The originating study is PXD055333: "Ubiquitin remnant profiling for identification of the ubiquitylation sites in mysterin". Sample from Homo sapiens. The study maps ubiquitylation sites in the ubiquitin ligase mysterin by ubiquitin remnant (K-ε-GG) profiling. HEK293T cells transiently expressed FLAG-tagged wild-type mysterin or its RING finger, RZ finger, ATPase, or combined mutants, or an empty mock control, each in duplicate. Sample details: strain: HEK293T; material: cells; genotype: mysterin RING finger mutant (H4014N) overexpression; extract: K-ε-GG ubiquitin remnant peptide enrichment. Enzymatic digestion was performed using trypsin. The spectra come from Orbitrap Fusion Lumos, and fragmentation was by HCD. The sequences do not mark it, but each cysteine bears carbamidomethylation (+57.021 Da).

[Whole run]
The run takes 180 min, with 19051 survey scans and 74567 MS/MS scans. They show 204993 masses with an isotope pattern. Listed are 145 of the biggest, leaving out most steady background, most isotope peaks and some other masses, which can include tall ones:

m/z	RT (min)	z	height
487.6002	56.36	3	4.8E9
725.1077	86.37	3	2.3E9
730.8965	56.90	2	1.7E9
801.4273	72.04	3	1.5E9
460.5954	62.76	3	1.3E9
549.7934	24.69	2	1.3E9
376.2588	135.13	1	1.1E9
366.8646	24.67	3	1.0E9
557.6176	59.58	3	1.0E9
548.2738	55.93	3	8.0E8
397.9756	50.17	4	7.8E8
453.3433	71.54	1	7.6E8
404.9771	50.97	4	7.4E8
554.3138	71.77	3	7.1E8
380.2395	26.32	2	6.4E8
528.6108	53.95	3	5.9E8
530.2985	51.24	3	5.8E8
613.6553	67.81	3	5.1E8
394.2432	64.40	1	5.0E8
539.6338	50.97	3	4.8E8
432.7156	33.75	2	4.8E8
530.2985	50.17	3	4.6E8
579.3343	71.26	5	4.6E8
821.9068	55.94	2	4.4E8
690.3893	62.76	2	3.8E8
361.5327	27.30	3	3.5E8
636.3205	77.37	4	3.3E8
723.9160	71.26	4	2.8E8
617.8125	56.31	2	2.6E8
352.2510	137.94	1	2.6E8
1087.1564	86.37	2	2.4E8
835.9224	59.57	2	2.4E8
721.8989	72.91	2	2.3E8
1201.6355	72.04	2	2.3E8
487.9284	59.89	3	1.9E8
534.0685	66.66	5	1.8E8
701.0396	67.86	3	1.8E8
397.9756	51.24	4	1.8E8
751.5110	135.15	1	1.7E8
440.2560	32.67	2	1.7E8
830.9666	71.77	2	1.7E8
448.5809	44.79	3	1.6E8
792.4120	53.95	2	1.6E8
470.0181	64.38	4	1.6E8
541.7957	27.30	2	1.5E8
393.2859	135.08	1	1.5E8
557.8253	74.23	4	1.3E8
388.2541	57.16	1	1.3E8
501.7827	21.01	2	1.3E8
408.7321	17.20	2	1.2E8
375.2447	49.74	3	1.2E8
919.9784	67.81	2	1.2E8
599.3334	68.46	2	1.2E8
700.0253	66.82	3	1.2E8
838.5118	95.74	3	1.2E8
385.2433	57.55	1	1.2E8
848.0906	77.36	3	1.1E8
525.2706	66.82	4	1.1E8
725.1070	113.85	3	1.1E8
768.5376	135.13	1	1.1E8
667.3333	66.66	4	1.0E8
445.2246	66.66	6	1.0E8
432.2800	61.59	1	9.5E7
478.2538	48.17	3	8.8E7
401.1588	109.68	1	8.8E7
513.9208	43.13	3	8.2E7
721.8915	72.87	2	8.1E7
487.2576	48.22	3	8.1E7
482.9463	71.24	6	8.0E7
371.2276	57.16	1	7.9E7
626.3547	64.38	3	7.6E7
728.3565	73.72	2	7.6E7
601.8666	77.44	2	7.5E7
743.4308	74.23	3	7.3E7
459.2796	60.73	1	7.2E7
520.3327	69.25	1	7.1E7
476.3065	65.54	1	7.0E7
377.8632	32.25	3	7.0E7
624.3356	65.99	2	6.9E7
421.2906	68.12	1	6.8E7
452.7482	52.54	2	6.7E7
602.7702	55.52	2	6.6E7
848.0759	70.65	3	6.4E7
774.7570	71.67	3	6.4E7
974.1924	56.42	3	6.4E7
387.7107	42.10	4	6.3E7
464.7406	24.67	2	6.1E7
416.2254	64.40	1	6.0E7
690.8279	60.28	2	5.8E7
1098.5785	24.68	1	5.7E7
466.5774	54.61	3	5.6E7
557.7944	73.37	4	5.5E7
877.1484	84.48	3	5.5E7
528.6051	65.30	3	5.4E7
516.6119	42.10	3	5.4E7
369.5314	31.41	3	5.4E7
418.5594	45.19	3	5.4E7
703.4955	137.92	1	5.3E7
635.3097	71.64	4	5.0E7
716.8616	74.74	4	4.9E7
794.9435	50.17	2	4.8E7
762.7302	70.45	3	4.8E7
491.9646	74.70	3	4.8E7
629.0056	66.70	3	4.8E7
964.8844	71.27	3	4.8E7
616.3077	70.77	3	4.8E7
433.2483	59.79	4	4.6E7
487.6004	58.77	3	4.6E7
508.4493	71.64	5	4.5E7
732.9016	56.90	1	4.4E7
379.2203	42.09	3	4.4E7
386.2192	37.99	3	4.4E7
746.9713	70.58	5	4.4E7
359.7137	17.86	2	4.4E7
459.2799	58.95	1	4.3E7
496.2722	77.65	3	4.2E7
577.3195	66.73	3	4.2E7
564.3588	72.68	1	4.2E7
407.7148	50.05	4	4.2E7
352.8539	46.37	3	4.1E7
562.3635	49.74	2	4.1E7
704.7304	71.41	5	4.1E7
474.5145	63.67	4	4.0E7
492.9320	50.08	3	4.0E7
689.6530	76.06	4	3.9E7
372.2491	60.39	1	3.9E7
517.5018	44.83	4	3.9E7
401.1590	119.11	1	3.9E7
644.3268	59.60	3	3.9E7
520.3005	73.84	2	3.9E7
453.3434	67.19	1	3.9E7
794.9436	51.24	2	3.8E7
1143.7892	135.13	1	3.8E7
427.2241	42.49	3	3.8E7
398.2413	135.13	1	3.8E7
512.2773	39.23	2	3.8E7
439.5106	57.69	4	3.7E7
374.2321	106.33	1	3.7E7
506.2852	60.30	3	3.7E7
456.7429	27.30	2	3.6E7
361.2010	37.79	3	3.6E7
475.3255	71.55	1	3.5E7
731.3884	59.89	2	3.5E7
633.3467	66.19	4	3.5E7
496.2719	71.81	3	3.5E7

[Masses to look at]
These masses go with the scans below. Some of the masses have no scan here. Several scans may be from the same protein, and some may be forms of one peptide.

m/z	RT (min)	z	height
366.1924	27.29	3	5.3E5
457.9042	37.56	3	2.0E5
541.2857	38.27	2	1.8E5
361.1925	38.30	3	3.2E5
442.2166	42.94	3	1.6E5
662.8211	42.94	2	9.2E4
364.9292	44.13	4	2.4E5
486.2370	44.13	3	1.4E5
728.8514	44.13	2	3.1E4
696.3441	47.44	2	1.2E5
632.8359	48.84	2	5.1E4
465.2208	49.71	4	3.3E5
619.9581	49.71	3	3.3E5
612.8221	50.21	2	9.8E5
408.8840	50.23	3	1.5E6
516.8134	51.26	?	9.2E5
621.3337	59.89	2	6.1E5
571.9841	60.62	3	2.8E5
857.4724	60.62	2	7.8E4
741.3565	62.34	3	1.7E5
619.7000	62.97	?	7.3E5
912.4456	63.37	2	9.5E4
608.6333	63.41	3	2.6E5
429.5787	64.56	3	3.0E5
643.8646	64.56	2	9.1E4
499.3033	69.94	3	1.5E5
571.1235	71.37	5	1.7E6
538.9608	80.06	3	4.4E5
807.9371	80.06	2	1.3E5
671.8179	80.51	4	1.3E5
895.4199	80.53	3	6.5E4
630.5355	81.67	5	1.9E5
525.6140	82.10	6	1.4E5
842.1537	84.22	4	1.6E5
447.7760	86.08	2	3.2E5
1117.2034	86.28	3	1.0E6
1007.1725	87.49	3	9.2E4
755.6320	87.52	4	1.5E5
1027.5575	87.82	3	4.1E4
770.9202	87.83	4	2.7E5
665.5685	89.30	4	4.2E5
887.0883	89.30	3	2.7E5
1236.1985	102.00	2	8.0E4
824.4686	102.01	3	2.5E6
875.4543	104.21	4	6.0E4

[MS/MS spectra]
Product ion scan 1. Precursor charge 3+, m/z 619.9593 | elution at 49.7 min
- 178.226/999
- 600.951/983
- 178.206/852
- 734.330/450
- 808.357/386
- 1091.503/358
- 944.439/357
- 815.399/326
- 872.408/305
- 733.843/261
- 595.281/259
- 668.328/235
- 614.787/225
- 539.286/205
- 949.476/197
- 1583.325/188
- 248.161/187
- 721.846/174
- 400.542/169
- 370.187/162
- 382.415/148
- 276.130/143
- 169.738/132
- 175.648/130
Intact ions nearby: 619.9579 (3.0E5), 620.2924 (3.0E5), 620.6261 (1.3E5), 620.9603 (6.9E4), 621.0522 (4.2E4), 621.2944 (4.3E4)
Peptide matches:
#1 K(+114.04)MQQHFEFEYQTK - 99%
Assignments:
* 248.161 = y2
* 539.286 = y4
* 668.328 = y5
* 815.399 = y6
* 944.439 = y7
* 1091.503 = y8
* 614.787 = y9(2+)
* 808.357 = y12(2+)
* 733.843 = y11-H2O(2+)
* 734.330 = y11-NH3(2+)

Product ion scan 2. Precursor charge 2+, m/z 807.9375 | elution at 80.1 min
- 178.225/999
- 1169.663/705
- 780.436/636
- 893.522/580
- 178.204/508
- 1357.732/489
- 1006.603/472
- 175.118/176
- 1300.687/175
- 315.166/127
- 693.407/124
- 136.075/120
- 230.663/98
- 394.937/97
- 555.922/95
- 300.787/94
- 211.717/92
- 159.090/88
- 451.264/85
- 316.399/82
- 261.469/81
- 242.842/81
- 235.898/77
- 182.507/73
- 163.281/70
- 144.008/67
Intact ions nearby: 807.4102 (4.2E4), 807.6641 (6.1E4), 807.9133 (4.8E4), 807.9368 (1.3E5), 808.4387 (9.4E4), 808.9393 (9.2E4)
Peptide matches:
#1 ASVGMYLISK(+114.04)YIR - 99%
Assignments:
* 175.118 = y1
* 451.264 = y3
* 693.407 = y4
* 780.436 = y5
* 893.522 = y6
* 1006.603 = y7
* 1169.663 = y8
* 1300.687 = y9
* 1357.732 = y10
* 315.166 = b4
* 136.075 = Y immonium

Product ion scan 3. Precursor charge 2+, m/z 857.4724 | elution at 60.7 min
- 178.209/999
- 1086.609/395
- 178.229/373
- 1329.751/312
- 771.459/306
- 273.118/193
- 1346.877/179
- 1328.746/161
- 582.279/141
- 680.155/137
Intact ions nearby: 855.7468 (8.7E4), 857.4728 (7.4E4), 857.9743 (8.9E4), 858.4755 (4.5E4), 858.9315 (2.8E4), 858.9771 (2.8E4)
Peptide matches:
#1 SGQIK(+114.04)SEVPLVDVTK - 90%
Assignments:
* 771.459 = y7
* 1086.609 = y10
* 1328.746 = y11
* 273.118 = b3

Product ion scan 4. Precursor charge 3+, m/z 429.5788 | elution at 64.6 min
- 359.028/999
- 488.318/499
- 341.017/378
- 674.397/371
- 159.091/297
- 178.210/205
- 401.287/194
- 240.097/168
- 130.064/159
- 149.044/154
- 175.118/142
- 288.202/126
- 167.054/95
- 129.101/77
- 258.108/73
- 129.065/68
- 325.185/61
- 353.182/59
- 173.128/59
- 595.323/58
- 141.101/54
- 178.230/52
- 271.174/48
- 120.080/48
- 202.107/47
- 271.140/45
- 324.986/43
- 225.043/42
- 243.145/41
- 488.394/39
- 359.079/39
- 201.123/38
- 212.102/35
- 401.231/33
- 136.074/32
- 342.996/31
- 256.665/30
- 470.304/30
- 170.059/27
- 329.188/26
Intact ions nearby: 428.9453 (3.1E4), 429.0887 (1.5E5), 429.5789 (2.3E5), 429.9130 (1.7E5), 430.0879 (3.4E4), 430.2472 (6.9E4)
Peptide matches:
#1 EQIK(+114.04)WSLLR - 99%
Assignments:
* 175.118 = y1
* 288.202 = y2
* 401.287 = y3
* 488.318 = y4
* 674.397 = y5
* 258.108 = b2
* 271.174 = y2-NH3
* 470.304 = y4-H2O
* 329.188 = y5-NH3(2+)
* 240.097 = b2-H2O
* 353.182 = b3-H2O
* 595.323 = b4-H2O
* 173.128 = SL-CO internal
* 201.123 = SL internal
* 159.091 = W immonium

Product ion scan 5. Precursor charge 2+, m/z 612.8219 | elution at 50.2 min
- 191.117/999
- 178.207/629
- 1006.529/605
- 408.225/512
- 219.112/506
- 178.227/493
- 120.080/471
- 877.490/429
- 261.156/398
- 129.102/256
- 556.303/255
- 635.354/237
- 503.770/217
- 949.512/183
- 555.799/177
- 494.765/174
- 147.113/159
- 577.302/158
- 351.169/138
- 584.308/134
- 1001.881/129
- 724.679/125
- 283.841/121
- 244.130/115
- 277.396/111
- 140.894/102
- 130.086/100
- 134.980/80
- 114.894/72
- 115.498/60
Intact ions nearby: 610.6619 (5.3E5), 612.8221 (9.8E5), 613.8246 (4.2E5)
Peptide matches:
#1 AFEK(+114.04)NIFNK - 99%
Assignments:
* 147.113 = y1
* 261.156 = y2
* 408.225 = y3
* 635.354 = y5
* 877.490 = y6
* 1006.529 = y7
* 503.770 = y7(2+)
* 577.302 = y8(2+)
* 219.112 = b2
* 129.102 = y1-H2O
* 130.086 = y1-NH3
* 244.130 = y2-NH3
* 494.765 = y7-H2O(2+)
* 191.117 = a2
* 120.080 = F immonium

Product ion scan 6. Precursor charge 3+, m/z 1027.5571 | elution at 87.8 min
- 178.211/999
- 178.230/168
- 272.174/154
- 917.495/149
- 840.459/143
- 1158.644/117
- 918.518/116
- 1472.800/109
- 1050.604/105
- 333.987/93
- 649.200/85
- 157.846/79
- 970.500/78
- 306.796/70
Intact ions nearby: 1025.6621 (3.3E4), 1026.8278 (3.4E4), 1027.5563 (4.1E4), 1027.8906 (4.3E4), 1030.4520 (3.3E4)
Peptide matches:
#1 VALRGEDVPLTEQTVSQVLQSAK(+114.04)EQIK - 60%
#2 other - 40%
Assignments:
* 917.495 = y7
* 1158.644 = y9
* 1472.800 = y12
* 840.459 = b8
* 1050.604 = b10

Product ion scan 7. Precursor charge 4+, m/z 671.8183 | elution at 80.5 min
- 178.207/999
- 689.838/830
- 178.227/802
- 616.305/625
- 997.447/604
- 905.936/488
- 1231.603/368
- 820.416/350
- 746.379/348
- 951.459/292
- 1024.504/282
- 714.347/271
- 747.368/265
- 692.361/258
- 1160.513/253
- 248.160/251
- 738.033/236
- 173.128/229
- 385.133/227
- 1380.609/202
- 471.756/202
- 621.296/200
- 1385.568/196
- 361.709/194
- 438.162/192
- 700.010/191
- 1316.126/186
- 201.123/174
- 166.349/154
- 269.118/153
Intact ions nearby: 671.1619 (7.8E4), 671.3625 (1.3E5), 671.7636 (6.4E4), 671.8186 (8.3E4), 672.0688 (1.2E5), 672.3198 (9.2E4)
Peptide matches:
#1 EGSEAASK(+114.04)GDFLFSSDHLIEMATK - 90%
Assignments:
* 248.160 = y2
* 692.361 = y6
* 471.756 = y8(2+)
* 1231.603 = y11
* 616.305 = y11(2+)
* 689.838 = y12(2+)
* 746.379 = y13(2+)
* 905.936 = y16(2+)
* 385.133 = b4-H2O

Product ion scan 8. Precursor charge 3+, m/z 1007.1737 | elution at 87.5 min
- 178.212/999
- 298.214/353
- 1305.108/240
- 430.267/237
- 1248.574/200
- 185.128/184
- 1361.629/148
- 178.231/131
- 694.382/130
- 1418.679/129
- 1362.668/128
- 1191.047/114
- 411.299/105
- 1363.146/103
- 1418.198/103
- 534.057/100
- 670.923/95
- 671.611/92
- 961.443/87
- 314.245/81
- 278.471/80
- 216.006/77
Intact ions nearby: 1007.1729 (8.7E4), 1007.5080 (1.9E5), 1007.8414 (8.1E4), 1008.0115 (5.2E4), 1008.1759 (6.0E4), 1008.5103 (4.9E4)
Peptide matches:
#1 AILILDNDGDRLFAK(+114.04)YYDDTYPSVK - 90%
Assignments:
* 430.267 = y4
* 694.382 = y6
* 1191.047 = y19(2+)
* 1248.574 = y20(2+)
* 1305.108 = y21(2+)
* 1361.629 = y22(2+)
* 1418.198 = y23(2+)
* 185.128 = b2
* 298.214 = b3
* 411.299 = b4

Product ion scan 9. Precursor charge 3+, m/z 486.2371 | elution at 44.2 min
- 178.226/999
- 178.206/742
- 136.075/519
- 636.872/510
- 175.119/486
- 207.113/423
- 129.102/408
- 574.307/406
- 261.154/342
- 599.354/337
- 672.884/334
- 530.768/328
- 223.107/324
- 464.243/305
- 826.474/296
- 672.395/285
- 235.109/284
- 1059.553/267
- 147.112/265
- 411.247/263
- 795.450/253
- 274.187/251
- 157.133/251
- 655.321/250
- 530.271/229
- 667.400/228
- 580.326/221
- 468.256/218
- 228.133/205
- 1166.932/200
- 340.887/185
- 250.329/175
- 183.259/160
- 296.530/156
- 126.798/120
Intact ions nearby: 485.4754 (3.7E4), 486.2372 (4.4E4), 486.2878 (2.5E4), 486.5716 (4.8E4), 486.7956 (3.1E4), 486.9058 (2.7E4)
Peptide matches:
#1 FSYDQK(+114.04)YHVR - 99%
Assignments:
* 175.119 = y1
* 274.187 = y2
* 411.247 = y3
* 574.307 = y4
* 1059.553 = y7
* 530.271 = y7(2+)
* 655.321 = y9(2+)
* 235.109 = b2
* 464.243 = y6-NH3(2+)
* 207.113 = a2
* 136.075 = Y immonium

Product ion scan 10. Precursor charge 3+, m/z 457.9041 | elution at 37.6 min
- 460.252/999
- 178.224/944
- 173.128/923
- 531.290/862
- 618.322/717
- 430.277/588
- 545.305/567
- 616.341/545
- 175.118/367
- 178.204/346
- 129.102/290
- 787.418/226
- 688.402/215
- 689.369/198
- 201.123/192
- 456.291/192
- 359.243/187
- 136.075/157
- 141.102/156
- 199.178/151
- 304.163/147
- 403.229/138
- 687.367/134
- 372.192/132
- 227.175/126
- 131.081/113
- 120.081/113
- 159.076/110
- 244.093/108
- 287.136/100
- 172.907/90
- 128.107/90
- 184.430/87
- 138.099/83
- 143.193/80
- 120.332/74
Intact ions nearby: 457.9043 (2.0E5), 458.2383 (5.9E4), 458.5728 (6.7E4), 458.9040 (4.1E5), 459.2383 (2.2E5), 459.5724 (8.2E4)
Peptide matches:
#1 QGK(+114.04)QEAADAALR - 99%
Assignments:
* 175.118 = y1
* 359.243 = y3
* 430.277 = y4
* 545.305 = y5
* 616.341 = y6

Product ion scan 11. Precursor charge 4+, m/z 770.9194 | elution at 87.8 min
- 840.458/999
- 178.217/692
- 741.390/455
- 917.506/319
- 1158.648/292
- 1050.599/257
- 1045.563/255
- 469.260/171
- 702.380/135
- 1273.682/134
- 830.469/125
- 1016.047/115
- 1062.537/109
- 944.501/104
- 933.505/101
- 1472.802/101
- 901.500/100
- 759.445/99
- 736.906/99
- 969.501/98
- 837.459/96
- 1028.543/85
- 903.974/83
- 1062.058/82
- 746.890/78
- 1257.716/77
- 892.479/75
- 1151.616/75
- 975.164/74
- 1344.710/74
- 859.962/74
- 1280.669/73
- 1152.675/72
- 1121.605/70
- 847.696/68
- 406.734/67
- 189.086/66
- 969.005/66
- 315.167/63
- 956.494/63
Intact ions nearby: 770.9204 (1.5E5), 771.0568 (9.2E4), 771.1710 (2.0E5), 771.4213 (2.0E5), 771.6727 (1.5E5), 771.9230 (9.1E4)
Peptide matches:
#1 VALRGEDVPLTEQTVSQVLQSAK(+114.04)EQIK - 90%
Assignments:
* 759.445 = y5
* 830.469 = y6
* 917.506 = y7
* 1045.563 = y8
* 1158.648 = y9
* 1257.716 = y10
* 1472.802 = y12
* 736.906 = y12(2+)
* 1016.047 = y17(2+)
* 741.390 = b7
* 840.458 = b8
* 469.260 = b9(2+)
* 1050.599 = b10
* 1280.669 = b12
* 406.734 = y6-H2O(2+)
* 1028.543 = y8-NH3
* 892.479 = y15-NH3(2+)
* 746.890 = b14-NH3(2+)
* 903.974 = b17-NH3(2+)
* 1273.682 = b23-H2O(2+)
* 315.167 = VSQ internal

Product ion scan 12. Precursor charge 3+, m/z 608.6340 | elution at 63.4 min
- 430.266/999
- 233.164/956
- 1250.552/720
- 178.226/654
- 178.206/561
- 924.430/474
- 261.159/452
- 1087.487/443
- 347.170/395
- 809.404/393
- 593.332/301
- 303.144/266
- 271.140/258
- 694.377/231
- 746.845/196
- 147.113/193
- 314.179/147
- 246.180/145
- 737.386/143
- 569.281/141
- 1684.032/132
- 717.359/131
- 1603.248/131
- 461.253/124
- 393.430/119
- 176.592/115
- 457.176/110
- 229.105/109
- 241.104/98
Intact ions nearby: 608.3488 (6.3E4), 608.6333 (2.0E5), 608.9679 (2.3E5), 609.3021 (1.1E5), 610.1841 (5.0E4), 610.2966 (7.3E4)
Peptide matches:
#1 LFAK(+114.04)YYDDTYPSVK - 99%
Assignments:
* 147.113 = y1
* 246.180 = y2
* 430.266 = y4
* 593.332 = y5
* 694.377 = y6
* 809.404 = y7
* 924.430 = y8
* 1087.487 = y9
* 1250.552 = y10
* 746.845 = y11(2+)
* 261.159 = b2
* 737.386 = b5
* 233.164 = a2
* 461.253 = FAK(+114.04) internal

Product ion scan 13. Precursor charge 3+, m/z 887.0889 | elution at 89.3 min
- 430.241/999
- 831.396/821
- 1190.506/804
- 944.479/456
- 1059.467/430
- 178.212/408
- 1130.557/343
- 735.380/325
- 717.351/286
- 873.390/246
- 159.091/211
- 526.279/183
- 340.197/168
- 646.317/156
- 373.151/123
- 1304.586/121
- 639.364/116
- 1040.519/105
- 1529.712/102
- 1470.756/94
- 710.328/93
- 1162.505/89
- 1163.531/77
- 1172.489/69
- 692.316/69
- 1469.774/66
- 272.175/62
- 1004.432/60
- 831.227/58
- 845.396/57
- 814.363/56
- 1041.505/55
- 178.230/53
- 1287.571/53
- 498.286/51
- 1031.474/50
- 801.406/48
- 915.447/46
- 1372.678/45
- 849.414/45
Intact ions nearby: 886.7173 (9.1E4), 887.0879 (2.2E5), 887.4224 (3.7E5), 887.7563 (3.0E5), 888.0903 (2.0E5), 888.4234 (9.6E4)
Peptide matches:
#1 ADWLSHYWMPK(+114.04)WINATDPSAR - 99%
Assignments:
* 430.241 = y4
* 646.317 = y6
* 717.351 = y7
* 831.396 = y8
* 944.479 = y9
* 1130.557 = y10
* 735.380 = y12(2+)
* 373.151 = b3
* 710.328 = b6
* 873.390 = b7
* 1059.467 = b8
* 1190.506 = b9
* 1287.571 = b10
* 1529.712 = b11
* 814.363 = y8-NH3
* 692.316 = b6-H2O
* 1172.489 = b9-H2O
* 845.396 = a7
* 1031.474 = a8
* 340.197 = PK(+114.04) internal
* 526.279 = PK(+114.04)W internal
* 639.364 = PK(+114.04)WI internal
* 159.091 = W immonium

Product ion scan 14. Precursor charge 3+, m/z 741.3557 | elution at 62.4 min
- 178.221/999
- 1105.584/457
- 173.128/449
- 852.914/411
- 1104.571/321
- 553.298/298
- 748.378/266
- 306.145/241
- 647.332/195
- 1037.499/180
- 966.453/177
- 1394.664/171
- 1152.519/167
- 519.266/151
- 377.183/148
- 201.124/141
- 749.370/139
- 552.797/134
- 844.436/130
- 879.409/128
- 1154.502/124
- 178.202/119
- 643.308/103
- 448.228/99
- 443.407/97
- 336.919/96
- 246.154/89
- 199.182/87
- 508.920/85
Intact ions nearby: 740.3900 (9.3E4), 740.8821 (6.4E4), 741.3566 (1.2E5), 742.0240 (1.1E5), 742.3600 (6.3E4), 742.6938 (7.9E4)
Peptide matches:
#1 SLTTDPNVK(+114.04)DASMTQALCR - 99%
Assignments:
* 448.228 = y3
* 519.266 = y4
* 647.332 = y5
* 748.378 = y6
* 879.409 = y7
* 966.453 = y8
* 1037.499 = y9
* 1152.519 = y10
* 1394.664 = y11
* 852.914 = y14(2+)
* 201.124 = b2
* 173.128 = a2

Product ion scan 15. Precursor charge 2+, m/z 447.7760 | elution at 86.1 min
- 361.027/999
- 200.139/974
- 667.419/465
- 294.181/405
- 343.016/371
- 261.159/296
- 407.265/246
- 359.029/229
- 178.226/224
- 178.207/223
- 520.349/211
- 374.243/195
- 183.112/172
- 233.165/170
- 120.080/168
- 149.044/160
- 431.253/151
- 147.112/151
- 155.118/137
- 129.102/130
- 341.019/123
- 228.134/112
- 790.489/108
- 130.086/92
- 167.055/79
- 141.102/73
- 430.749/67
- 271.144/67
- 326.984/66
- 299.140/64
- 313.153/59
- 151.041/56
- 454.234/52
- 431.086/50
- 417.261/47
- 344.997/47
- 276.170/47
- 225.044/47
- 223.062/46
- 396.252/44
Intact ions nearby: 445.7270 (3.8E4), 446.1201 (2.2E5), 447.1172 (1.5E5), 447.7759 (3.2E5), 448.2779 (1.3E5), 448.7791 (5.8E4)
Peptide matches:
#1 NIFLLFK - 90%
Assignments:
* 147.112 = y1
* 294.181 = y2
* 407.265 = y3
* 520.349 = y4
* 667.419 = y5
* 228.134 = b2
* 129.102 = y1-H2O
* 130.086 = y1-NH3
* 276.170 = y2-H2O
* 200.139 = a2
* 374.243 = IFL internal
* 120.080 = F immonium

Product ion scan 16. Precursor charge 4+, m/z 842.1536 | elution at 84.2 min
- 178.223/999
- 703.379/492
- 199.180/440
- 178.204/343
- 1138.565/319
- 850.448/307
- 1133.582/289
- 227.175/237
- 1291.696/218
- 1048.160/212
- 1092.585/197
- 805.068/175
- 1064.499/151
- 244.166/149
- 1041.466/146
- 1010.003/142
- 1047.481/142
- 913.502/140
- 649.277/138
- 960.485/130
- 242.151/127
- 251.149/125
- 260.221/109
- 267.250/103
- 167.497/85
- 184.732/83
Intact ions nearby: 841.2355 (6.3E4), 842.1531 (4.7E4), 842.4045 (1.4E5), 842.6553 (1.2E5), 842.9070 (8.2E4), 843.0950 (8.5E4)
Peptide matches:
#1 ILQEYVEHQVDDAM(+15.99)MANAAQK(+114.04)FPFNTPK - 30%
#2 ILQEYVEHQVDDAMM(+15.99)ANAAQK(+114.04)FPFNTPK - 30%
#3 other - 40%
The peaks do not settle the modification site.
Assignments, assuming the first:
* 244.166 = y2
* 703.379 = y6
* 850.448 = y7
* 1092.585 = y8
* 227.175 = b2
* 199.180 = a2

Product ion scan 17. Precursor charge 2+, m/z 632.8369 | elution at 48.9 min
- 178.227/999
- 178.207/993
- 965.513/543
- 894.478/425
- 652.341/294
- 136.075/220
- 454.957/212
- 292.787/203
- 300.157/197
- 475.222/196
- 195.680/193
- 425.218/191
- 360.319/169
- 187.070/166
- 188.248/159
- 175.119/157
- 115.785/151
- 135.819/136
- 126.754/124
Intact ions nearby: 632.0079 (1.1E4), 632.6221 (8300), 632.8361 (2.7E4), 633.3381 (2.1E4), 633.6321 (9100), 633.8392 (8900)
Peptide matches:
#1 DALAK(+114.04)NLYSR - 80%
#2 DALAK(+114.04)NIYSR - 15%
The sequence fits with Ile and with Leu.
Assignments, assuming the first:
* 175.119 = y1
* 425.218 = y3
* 652.341 = y5
* 894.478 = y6
* 965.513 = y7
* 187.070 = b2
* 300.157 = b3
* 136.075 = Y immonium

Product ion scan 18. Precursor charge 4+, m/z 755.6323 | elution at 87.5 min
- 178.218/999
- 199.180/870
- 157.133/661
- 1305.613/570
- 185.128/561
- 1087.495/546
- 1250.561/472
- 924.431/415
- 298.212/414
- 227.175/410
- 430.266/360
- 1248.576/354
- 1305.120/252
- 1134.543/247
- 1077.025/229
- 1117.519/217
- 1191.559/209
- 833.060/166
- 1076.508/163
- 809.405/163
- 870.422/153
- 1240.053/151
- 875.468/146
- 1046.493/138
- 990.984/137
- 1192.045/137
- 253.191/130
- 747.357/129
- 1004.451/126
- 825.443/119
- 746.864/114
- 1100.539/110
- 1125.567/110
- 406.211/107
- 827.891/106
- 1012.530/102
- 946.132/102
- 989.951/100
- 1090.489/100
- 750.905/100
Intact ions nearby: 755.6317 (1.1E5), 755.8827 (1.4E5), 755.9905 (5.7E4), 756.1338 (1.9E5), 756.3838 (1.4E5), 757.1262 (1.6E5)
The same neutral mass as scan 8, in a different charge state and at about the same time. The peaks in common include that scan's b2, b3, y4, y20(2+) and y21(2+).
Peptide matches:
#1 AILILDNDGDRLFAK(+114.04)YYDDTYPSVK - 90%
Assignments:
* 430.266 = y4
* 809.405 = y7
* 924.431 = y8
* 1087.495 = y9
* 1250.561 = y10
* 746.864 = y11(2+)
* 1076.508 = y17(2+)
* 1248.576 = y20(2+)
* 1305.120 = y21(2+)
* 870.422 = y21(3+)
* 185.128 = b2
* 298.212 = b3
* 1240.053 = y20-NH3(2+)
* 157.133 = a2
* 199.180 = IL-CO internal
* 227.175 = IL internal
* 406.211 = K(+114.04)Y internal
* 1305.613 = y21(2+) isotope

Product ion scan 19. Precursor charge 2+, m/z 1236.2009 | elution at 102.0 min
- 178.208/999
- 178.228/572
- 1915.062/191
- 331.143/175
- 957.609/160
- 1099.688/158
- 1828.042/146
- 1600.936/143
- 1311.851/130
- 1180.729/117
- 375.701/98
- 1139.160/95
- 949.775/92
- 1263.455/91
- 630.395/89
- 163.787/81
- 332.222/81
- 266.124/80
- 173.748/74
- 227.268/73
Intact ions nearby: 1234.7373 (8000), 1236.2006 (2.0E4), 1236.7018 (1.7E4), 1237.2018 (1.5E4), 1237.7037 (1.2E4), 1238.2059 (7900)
Peptide matches:
#1 IGCLLSGGLDSSLVAATLLK(+114.04)QLK - 90%
Assignments:
* 630.395 = y4
* 957.609 = y7
* 1099.688 = y9
* 1311.851 = y11
* 1600.936 = y14
* 1828.042 = y17
* 1915.062 = y18
* 331.143 = b3
* 1180.729 = y10-H2O

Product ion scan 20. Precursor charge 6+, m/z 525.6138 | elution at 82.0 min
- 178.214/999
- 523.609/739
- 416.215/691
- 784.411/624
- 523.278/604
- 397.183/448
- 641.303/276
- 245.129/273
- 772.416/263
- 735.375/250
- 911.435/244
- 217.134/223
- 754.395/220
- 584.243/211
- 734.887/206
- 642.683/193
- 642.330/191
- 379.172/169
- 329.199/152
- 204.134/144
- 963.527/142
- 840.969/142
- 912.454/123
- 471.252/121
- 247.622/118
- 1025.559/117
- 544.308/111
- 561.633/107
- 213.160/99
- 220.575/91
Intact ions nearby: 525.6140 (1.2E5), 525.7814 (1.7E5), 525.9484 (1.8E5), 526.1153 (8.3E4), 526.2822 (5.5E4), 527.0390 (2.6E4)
Peptide matches:
#1 HSATPFLK(+114.04)VEPFLPGHYEVLDLKPN(+0.98)GK - 60%
#2 other - 40%
Assignments:
* 204.134 = y2
* 416.215 = y4
* 544.308 = y5
* 329.199 = y6(2+)
* 772.416 = y7
* 784.411 = y14(2+)
* 523.278 = y14(3+)
* 397.183 = b4
* 247.622 = b5(2+)
* 641.303 = b6
* 754.395 = b7
* 734.887 = b12(2+)
* 379.172 = b4-H2O
* 213.160 = VL internal
* 217.134 = PF-CO internal
* 245.129 = PF internal
* 584.243 = PGHYE internal
* 523.609 = y14(3+) isotope

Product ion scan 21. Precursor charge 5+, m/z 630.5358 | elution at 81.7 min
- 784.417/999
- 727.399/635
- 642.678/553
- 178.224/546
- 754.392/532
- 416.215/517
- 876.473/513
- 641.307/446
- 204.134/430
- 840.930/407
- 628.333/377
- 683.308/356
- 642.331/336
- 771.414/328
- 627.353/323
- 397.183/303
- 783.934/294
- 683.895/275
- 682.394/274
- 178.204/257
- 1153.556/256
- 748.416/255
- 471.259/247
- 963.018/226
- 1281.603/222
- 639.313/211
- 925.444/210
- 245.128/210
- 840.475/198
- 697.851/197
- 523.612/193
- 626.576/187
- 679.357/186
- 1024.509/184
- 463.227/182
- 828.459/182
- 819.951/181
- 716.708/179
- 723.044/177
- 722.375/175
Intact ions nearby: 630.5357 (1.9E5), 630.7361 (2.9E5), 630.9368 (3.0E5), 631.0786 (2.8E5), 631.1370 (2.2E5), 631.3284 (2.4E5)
Peptide matches:
#1 HSATPFLK(+114.04)VEPFLPGHYEVLDLKPN(+0.98)GK - 30%
#2 other - 70%
Assignments:
* 204.134 = y2
* 416.215 = y4
* 784.417 = y14(2+)
* 963.018 = y17(2+)
* 397.183 = b4
* 641.307 = b6
* 754.392 = b7
* 679.357 = b17(3+)
* 722.375 = b18(3+)
* 471.259 = K(+114.04)VE internal

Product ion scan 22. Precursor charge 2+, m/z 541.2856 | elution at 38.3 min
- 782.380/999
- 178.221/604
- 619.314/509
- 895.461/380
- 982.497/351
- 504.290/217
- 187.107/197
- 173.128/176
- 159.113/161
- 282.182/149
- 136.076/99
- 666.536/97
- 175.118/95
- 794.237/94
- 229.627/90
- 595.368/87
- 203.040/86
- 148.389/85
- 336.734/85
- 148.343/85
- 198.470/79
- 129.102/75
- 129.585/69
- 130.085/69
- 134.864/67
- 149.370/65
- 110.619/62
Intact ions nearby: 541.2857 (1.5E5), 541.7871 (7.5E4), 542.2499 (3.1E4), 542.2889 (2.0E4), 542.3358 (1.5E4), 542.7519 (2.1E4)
Peptide matches:
#1 VSIYDSK(+114.04)R - 99%
Assignments:
* 175.118 = y1
* 504.290 = y3
* 619.314 = y4
* 782.380 = y5
* 895.461 = y6
* 982.497 = y7
* 187.107 = b2
* 282.182 = b3-H2O
* 159.113 = a2
* 136.076 = Y immonium

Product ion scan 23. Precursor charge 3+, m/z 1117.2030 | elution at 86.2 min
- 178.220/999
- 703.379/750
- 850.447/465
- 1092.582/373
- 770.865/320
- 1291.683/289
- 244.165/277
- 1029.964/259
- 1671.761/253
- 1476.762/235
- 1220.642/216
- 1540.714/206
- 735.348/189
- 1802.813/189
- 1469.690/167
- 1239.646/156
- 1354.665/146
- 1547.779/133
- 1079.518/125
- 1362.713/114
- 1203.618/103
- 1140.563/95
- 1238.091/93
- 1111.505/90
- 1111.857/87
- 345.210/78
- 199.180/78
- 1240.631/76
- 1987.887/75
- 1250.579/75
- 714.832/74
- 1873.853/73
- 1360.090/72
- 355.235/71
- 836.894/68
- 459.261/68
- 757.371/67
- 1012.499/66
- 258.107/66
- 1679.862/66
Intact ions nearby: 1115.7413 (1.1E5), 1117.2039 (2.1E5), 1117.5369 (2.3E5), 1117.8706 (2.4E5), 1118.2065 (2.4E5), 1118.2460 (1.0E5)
Peptide matches:
#1 ILQEYVEHQVDDAMMANAAQK(+114.04)FPFNTPK - 99%
Assignments:
* 244.165 = y2
* 345.210 = y3
* 459.261 = y4
* 703.379 = y6
* 850.447 = y7
* 1092.582 = y8
* 1220.642 = y9
* 1291.683 = y10
* 1362.713 = y11
* 1476.762 = y12
* 1547.779 = y13
* 1238.091 = y21(2+)
* 355.235 = b3
* 1012.499 = b8
* 1140.563 = b9
* 1239.646 = b10
* 1354.665 = b11
* 1469.690 = b12
* 735.348 = b12(2+)
* 1540.714 = b13
* 770.865 = b13(2+)
* 1671.761 = b14
* 1802.813 = b15
* 1873.853 = b16
* 1987.887 = b17
* 1029.964 = b18(2+)
* 1250.579 = b21(2+)
* 1203.618 = y9-NH3
* 199.180 = a2
* 258.107 = QE internal

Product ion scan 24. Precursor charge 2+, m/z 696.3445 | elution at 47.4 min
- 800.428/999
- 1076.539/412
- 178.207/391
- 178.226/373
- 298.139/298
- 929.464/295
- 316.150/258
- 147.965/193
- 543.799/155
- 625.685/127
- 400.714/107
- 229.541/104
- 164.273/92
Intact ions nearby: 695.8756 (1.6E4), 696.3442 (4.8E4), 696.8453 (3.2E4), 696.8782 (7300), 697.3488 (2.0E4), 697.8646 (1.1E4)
Peptide matches:
#1 DSIFEPAK(+114.04)GGEK - 80%
#2 DSIFEPAKGGEK(+114.04) - 10%
The peaks do not settle the modification site.
Assignments, assuming the first:
* 800.428 = y7
* 400.714 = y7(2+)
* 929.464 = y8
* 1076.539 = y9
* 316.150 = b3
* 298.139 = b3-H2O

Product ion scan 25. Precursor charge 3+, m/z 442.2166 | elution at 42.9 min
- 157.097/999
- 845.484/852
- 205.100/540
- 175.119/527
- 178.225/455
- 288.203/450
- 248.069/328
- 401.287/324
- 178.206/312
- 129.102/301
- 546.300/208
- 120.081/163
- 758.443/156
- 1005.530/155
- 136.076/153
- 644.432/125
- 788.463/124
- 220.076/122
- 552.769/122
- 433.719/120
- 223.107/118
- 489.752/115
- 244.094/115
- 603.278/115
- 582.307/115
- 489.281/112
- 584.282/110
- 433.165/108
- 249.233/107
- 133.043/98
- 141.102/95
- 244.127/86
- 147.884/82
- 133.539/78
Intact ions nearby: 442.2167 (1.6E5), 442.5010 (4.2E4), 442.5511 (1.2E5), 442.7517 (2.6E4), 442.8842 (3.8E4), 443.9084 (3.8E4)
Peptide matches:
#1 TMSCSDK(+114.04)ILR - 99%
Assignments:
* 175.119 = y1
* 288.203 = y2
* 401.287 = y3
* 845.484 = y6
* 205.100 = a2
* 133.043 = C(cam) immonium

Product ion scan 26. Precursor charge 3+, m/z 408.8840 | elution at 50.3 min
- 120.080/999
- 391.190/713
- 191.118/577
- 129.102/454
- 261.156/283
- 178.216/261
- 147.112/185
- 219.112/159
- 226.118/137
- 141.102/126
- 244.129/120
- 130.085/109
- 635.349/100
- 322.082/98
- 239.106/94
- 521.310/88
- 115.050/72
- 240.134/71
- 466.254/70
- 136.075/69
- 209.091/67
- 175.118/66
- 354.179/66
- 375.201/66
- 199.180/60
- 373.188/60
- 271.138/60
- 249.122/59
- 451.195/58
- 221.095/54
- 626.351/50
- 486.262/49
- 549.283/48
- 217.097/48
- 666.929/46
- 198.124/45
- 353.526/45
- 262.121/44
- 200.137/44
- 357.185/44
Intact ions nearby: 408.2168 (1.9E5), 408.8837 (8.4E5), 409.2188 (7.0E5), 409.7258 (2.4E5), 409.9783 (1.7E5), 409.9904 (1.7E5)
The same neutral mass as scan 5, at another charge and at about the same time. The peaks in common include that scan's b2, y1, y2 and y5.
Peptide matches:
#1 AFEK(+114.04)NIFNK - 99%
Assignments:
* 147.112 = y1
* 261.156 = y2
* 521.310 = y4
* 635.349 = y5
* 219.112 = b2
* 129.102 = y1-H2O
* 130.085 = y1-NH3
* 244.129 = y2-NH3
* 191.118 = a2
* 262.121 = FN internal
* 357.185 = K(+114.04)N internal
* 375.201 = NIF internal
* 120.080 = F immonium

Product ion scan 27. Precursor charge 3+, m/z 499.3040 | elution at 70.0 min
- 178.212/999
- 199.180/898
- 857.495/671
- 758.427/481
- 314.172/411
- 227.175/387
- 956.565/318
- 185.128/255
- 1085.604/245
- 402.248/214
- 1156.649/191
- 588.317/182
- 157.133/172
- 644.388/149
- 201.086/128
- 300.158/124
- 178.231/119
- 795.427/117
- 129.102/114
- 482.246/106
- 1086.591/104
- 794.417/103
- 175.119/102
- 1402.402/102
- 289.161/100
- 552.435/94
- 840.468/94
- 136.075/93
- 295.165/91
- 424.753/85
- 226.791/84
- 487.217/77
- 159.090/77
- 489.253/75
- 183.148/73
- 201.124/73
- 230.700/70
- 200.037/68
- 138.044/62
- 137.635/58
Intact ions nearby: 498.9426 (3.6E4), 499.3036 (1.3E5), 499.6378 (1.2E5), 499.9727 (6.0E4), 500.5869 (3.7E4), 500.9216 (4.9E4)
Peptide matches:
#1 IIIAEVVNK(+114.04)INR - 99%
Assignments:
* 175.119 = y1
* 289.161 = y2
* 402.248 = y3
* 644.388 = y4
* 758.427 = y5
* 857.495 = y6
* 956.565 = y7
* 1085.604 = y8
* 1156.649 = y9
* 227.175 = b2
* 840.468 = y6-NH3
* 199.180 = a2
* 157.133 = IA-CO internal
* 185.128 = IA internal
* 201.086 = AE internal
* 300.158 = AEV internal
* 314.172 = IAE internal

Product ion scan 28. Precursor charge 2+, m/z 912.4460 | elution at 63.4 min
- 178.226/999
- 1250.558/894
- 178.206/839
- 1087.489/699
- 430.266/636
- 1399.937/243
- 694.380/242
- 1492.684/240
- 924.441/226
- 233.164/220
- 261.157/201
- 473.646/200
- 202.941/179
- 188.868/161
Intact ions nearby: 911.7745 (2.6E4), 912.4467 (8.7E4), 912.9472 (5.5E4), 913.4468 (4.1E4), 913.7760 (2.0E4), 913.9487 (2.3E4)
Same neutral mass as scan 12, at another charge and at about the same time. Shared peaks include scan 12's b2, y4, y6, y8, y9 and y10.
Peptide matches:
#1 LFAK(+114.04)YYDDTYPSVK - 99%
Assignments:
* 430.266 = y4
* 694.380 = y6
* 924.441 = y8
* 1087.489 = y9
* 1250.558 = y10
* 1492.684 = y11
* 261.157 = b2
* 233.164 = a2

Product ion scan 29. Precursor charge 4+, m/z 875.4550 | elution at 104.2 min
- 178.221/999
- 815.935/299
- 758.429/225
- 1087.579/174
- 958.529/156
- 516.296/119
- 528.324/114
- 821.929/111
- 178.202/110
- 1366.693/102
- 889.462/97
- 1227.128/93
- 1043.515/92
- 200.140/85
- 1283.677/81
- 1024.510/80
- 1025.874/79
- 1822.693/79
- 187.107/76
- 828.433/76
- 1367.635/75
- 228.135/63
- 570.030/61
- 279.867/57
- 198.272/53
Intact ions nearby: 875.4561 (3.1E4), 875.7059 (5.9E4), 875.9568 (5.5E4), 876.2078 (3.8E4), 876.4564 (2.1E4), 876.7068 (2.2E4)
Peptide matches:
#1 DVPLHALYDNVEK(+114.04)LFPGFEIETVK(+114.04)NNLR - 35%
#2 other - 65%
Assignments:
* 516.296 = y4
* 758.429 = y5
* 958.529 = y7
* 1087.579 = y8
* 815.935 = y13(2+)
* 889.462 = y14(2+)
* 821.929 = y26(4+)
* 1024.510 = b9
* 187.107 = a2

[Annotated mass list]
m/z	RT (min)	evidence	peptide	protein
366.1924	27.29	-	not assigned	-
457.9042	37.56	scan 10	QGK(+114.04)QEAADAALR	ADAR
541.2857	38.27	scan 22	VSIYDSK(+114.04)R	ADAR
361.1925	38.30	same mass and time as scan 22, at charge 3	VSIYDSK(+114.04)R	ADAR
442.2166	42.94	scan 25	TMSCSDK(+114.04)ILR	ADAR
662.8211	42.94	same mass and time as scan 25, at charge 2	TMSCSDK(+114.04)ILR	ADAR
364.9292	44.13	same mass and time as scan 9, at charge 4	FSYDQK(+114.04)YHVR	USP38
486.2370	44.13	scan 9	FSYDQK(+114.04)YHVR	USP38
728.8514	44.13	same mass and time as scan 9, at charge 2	FSYDQK(+114.04)YHVR	USP38
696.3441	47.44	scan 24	DSIFEPAK(+114.04)GGEK (site uncertain)	ADAR
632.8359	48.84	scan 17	DALAK(+114.04)NLYSR (I or L uncertain)	MYO1B (or a close relative)
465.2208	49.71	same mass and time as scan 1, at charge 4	K(+114.04)MQQHFEFEYQTK	ASNS
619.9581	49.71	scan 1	K(+114.04)MQQHFEFEYQTK	ASNS
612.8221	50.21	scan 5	AFEK(+114.04)NIFNK	COPZ1
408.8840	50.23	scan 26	AFEK(+114.04)NIFNK	COPZ1
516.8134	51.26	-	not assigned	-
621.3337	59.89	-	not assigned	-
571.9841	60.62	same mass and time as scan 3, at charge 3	SGQIK(+114.04)SEVPLVDVTK	MYO1B
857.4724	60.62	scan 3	SGQIK(+114.04)SEVPLVDVTK	MYO1B
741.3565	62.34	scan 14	SLTTDPNVK(+114.04)DASMTQALCR	USP38
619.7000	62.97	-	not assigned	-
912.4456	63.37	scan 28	LFAK(+114.04)YYDDTYPSVK	COPZ1
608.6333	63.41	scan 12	LFAK(+114.04)YYDDTYPSVK	COPZ1
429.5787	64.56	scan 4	EQIK(+114.04)WSLLR	COPZ1
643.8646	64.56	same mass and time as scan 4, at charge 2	EQIK(+114.04)WSLLR	COPZ1
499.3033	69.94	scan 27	IIIAEVVNK(+114.04)INR	MYO1B
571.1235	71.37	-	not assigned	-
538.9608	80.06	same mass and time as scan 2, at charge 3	ASVGMYLISK(+114.04)YIR	ASNS
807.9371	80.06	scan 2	ASVGMYLISK(+114.04)YIR	ASNS
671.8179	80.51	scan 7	EGSEAASK(+114.04)GDFLFSSDHLIEMATK	MYO1B
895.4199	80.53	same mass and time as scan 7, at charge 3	EGSEAASK(+114.04)GDFLFSSDHLIEMATK	MYO1B
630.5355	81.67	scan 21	HSATPFLK(+114.04)VEPFLPGHYEVLDLKPN(+0.98)GK (only a guess)	ASNS, if the peptide is right
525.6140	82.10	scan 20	HSATPFLK(+114.04)VEPFLPGHYEVLDLKPN(+0.98)GK (uncertain)	ASNS, if the peptide is right
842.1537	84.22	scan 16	ILQEYVEHQVDDAM(+15.99)MANAAQK(+114.04)FPFNTPK (only a guess)	ASNS, if the peptide is right
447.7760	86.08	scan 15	NIFLLFK	ADAR
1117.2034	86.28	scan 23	ILQEYVEHQVDDAMMANAAQK(+114.04)FPFNTPK	ASNS
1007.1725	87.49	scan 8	AILILDNDGDRLFAK(+114.04)YYDDTYPSVK	COPZ1
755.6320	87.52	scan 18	AILILDNDGDRLFAK(+114.04)YYDDTYPSVK	COPZ1
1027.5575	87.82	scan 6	VALRGEDVPLTEQTVSQVLQSAK(+114.04)EQIK (uncertain)	COPZ1, if the peptide is right
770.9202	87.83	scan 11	VALRGEDVPLTEQTVSQVLQSAK(+114.04)EQIK	COPZ1
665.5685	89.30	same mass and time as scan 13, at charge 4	ADWLSHYWMPK(+114.04)WINATDPSAR	ASNS
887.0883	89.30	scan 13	ADWLSHYWMPK(+114.04)WINATDPSAR	ASNS
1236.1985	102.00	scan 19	IGCLLSGGLDSSLVAATLLK(+114.04)QLK	ASNS
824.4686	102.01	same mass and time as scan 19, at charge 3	IGCLLSGGLDSSLVAATLLK(+114.04)QLK	ASNS
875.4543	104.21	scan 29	DVPLHALYDNVEK(+114.04)LFPGFEIETVK(+114.04)NNLR (only a guess)	ASNS, if the peptide is right

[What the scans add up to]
- Scans 1, 2, 13, 19 and 23: 5 peptides of Asparagine synthetase [glutamine-hydrolyzing] (ASNS, P08243). These scans cover residues 83-95, 253-275, 341-353, 484-511 and 530-550 of its 561 residues. Scans 16, 20, 21 and 29 may belong here too.
- Scans 3, 7, 17 and 27: 4 peptides of Unconventional myosin-Ib (MYO1B, O43795). These scans cover residues 350-359, 987-998, 1022-1036 and 1053-1076 of its 1136 residues. 1 of the peptides could also come from a close relative.
- Scans 4, 5, 8, 11, 12, 18, 26 and 28: 5 peptides of Coatomer subunit zeta-1 (COPZ1, P61923). These scans cover residues 15-39, 43-51 and 146-177 of its 177 residues. Scan 6 may belong here too.
- Scans 9 and 14: 2 peptides of Ubiquitin carboxyl-terminal hydrolase 38 (USP38, Q8NB14). These scans cover residues 255-273 and 768-777 of its 1042 residues.
- Scans 10, 15, 22, 24 and 25: 5 peptides of Double-stranded RNA-specific adenosine deaminase (ADAR, P55265). These scans cover residues 779-790, 937-948, 1033-1042, 1109-1116 and 1160-1166 of its 1226 residues.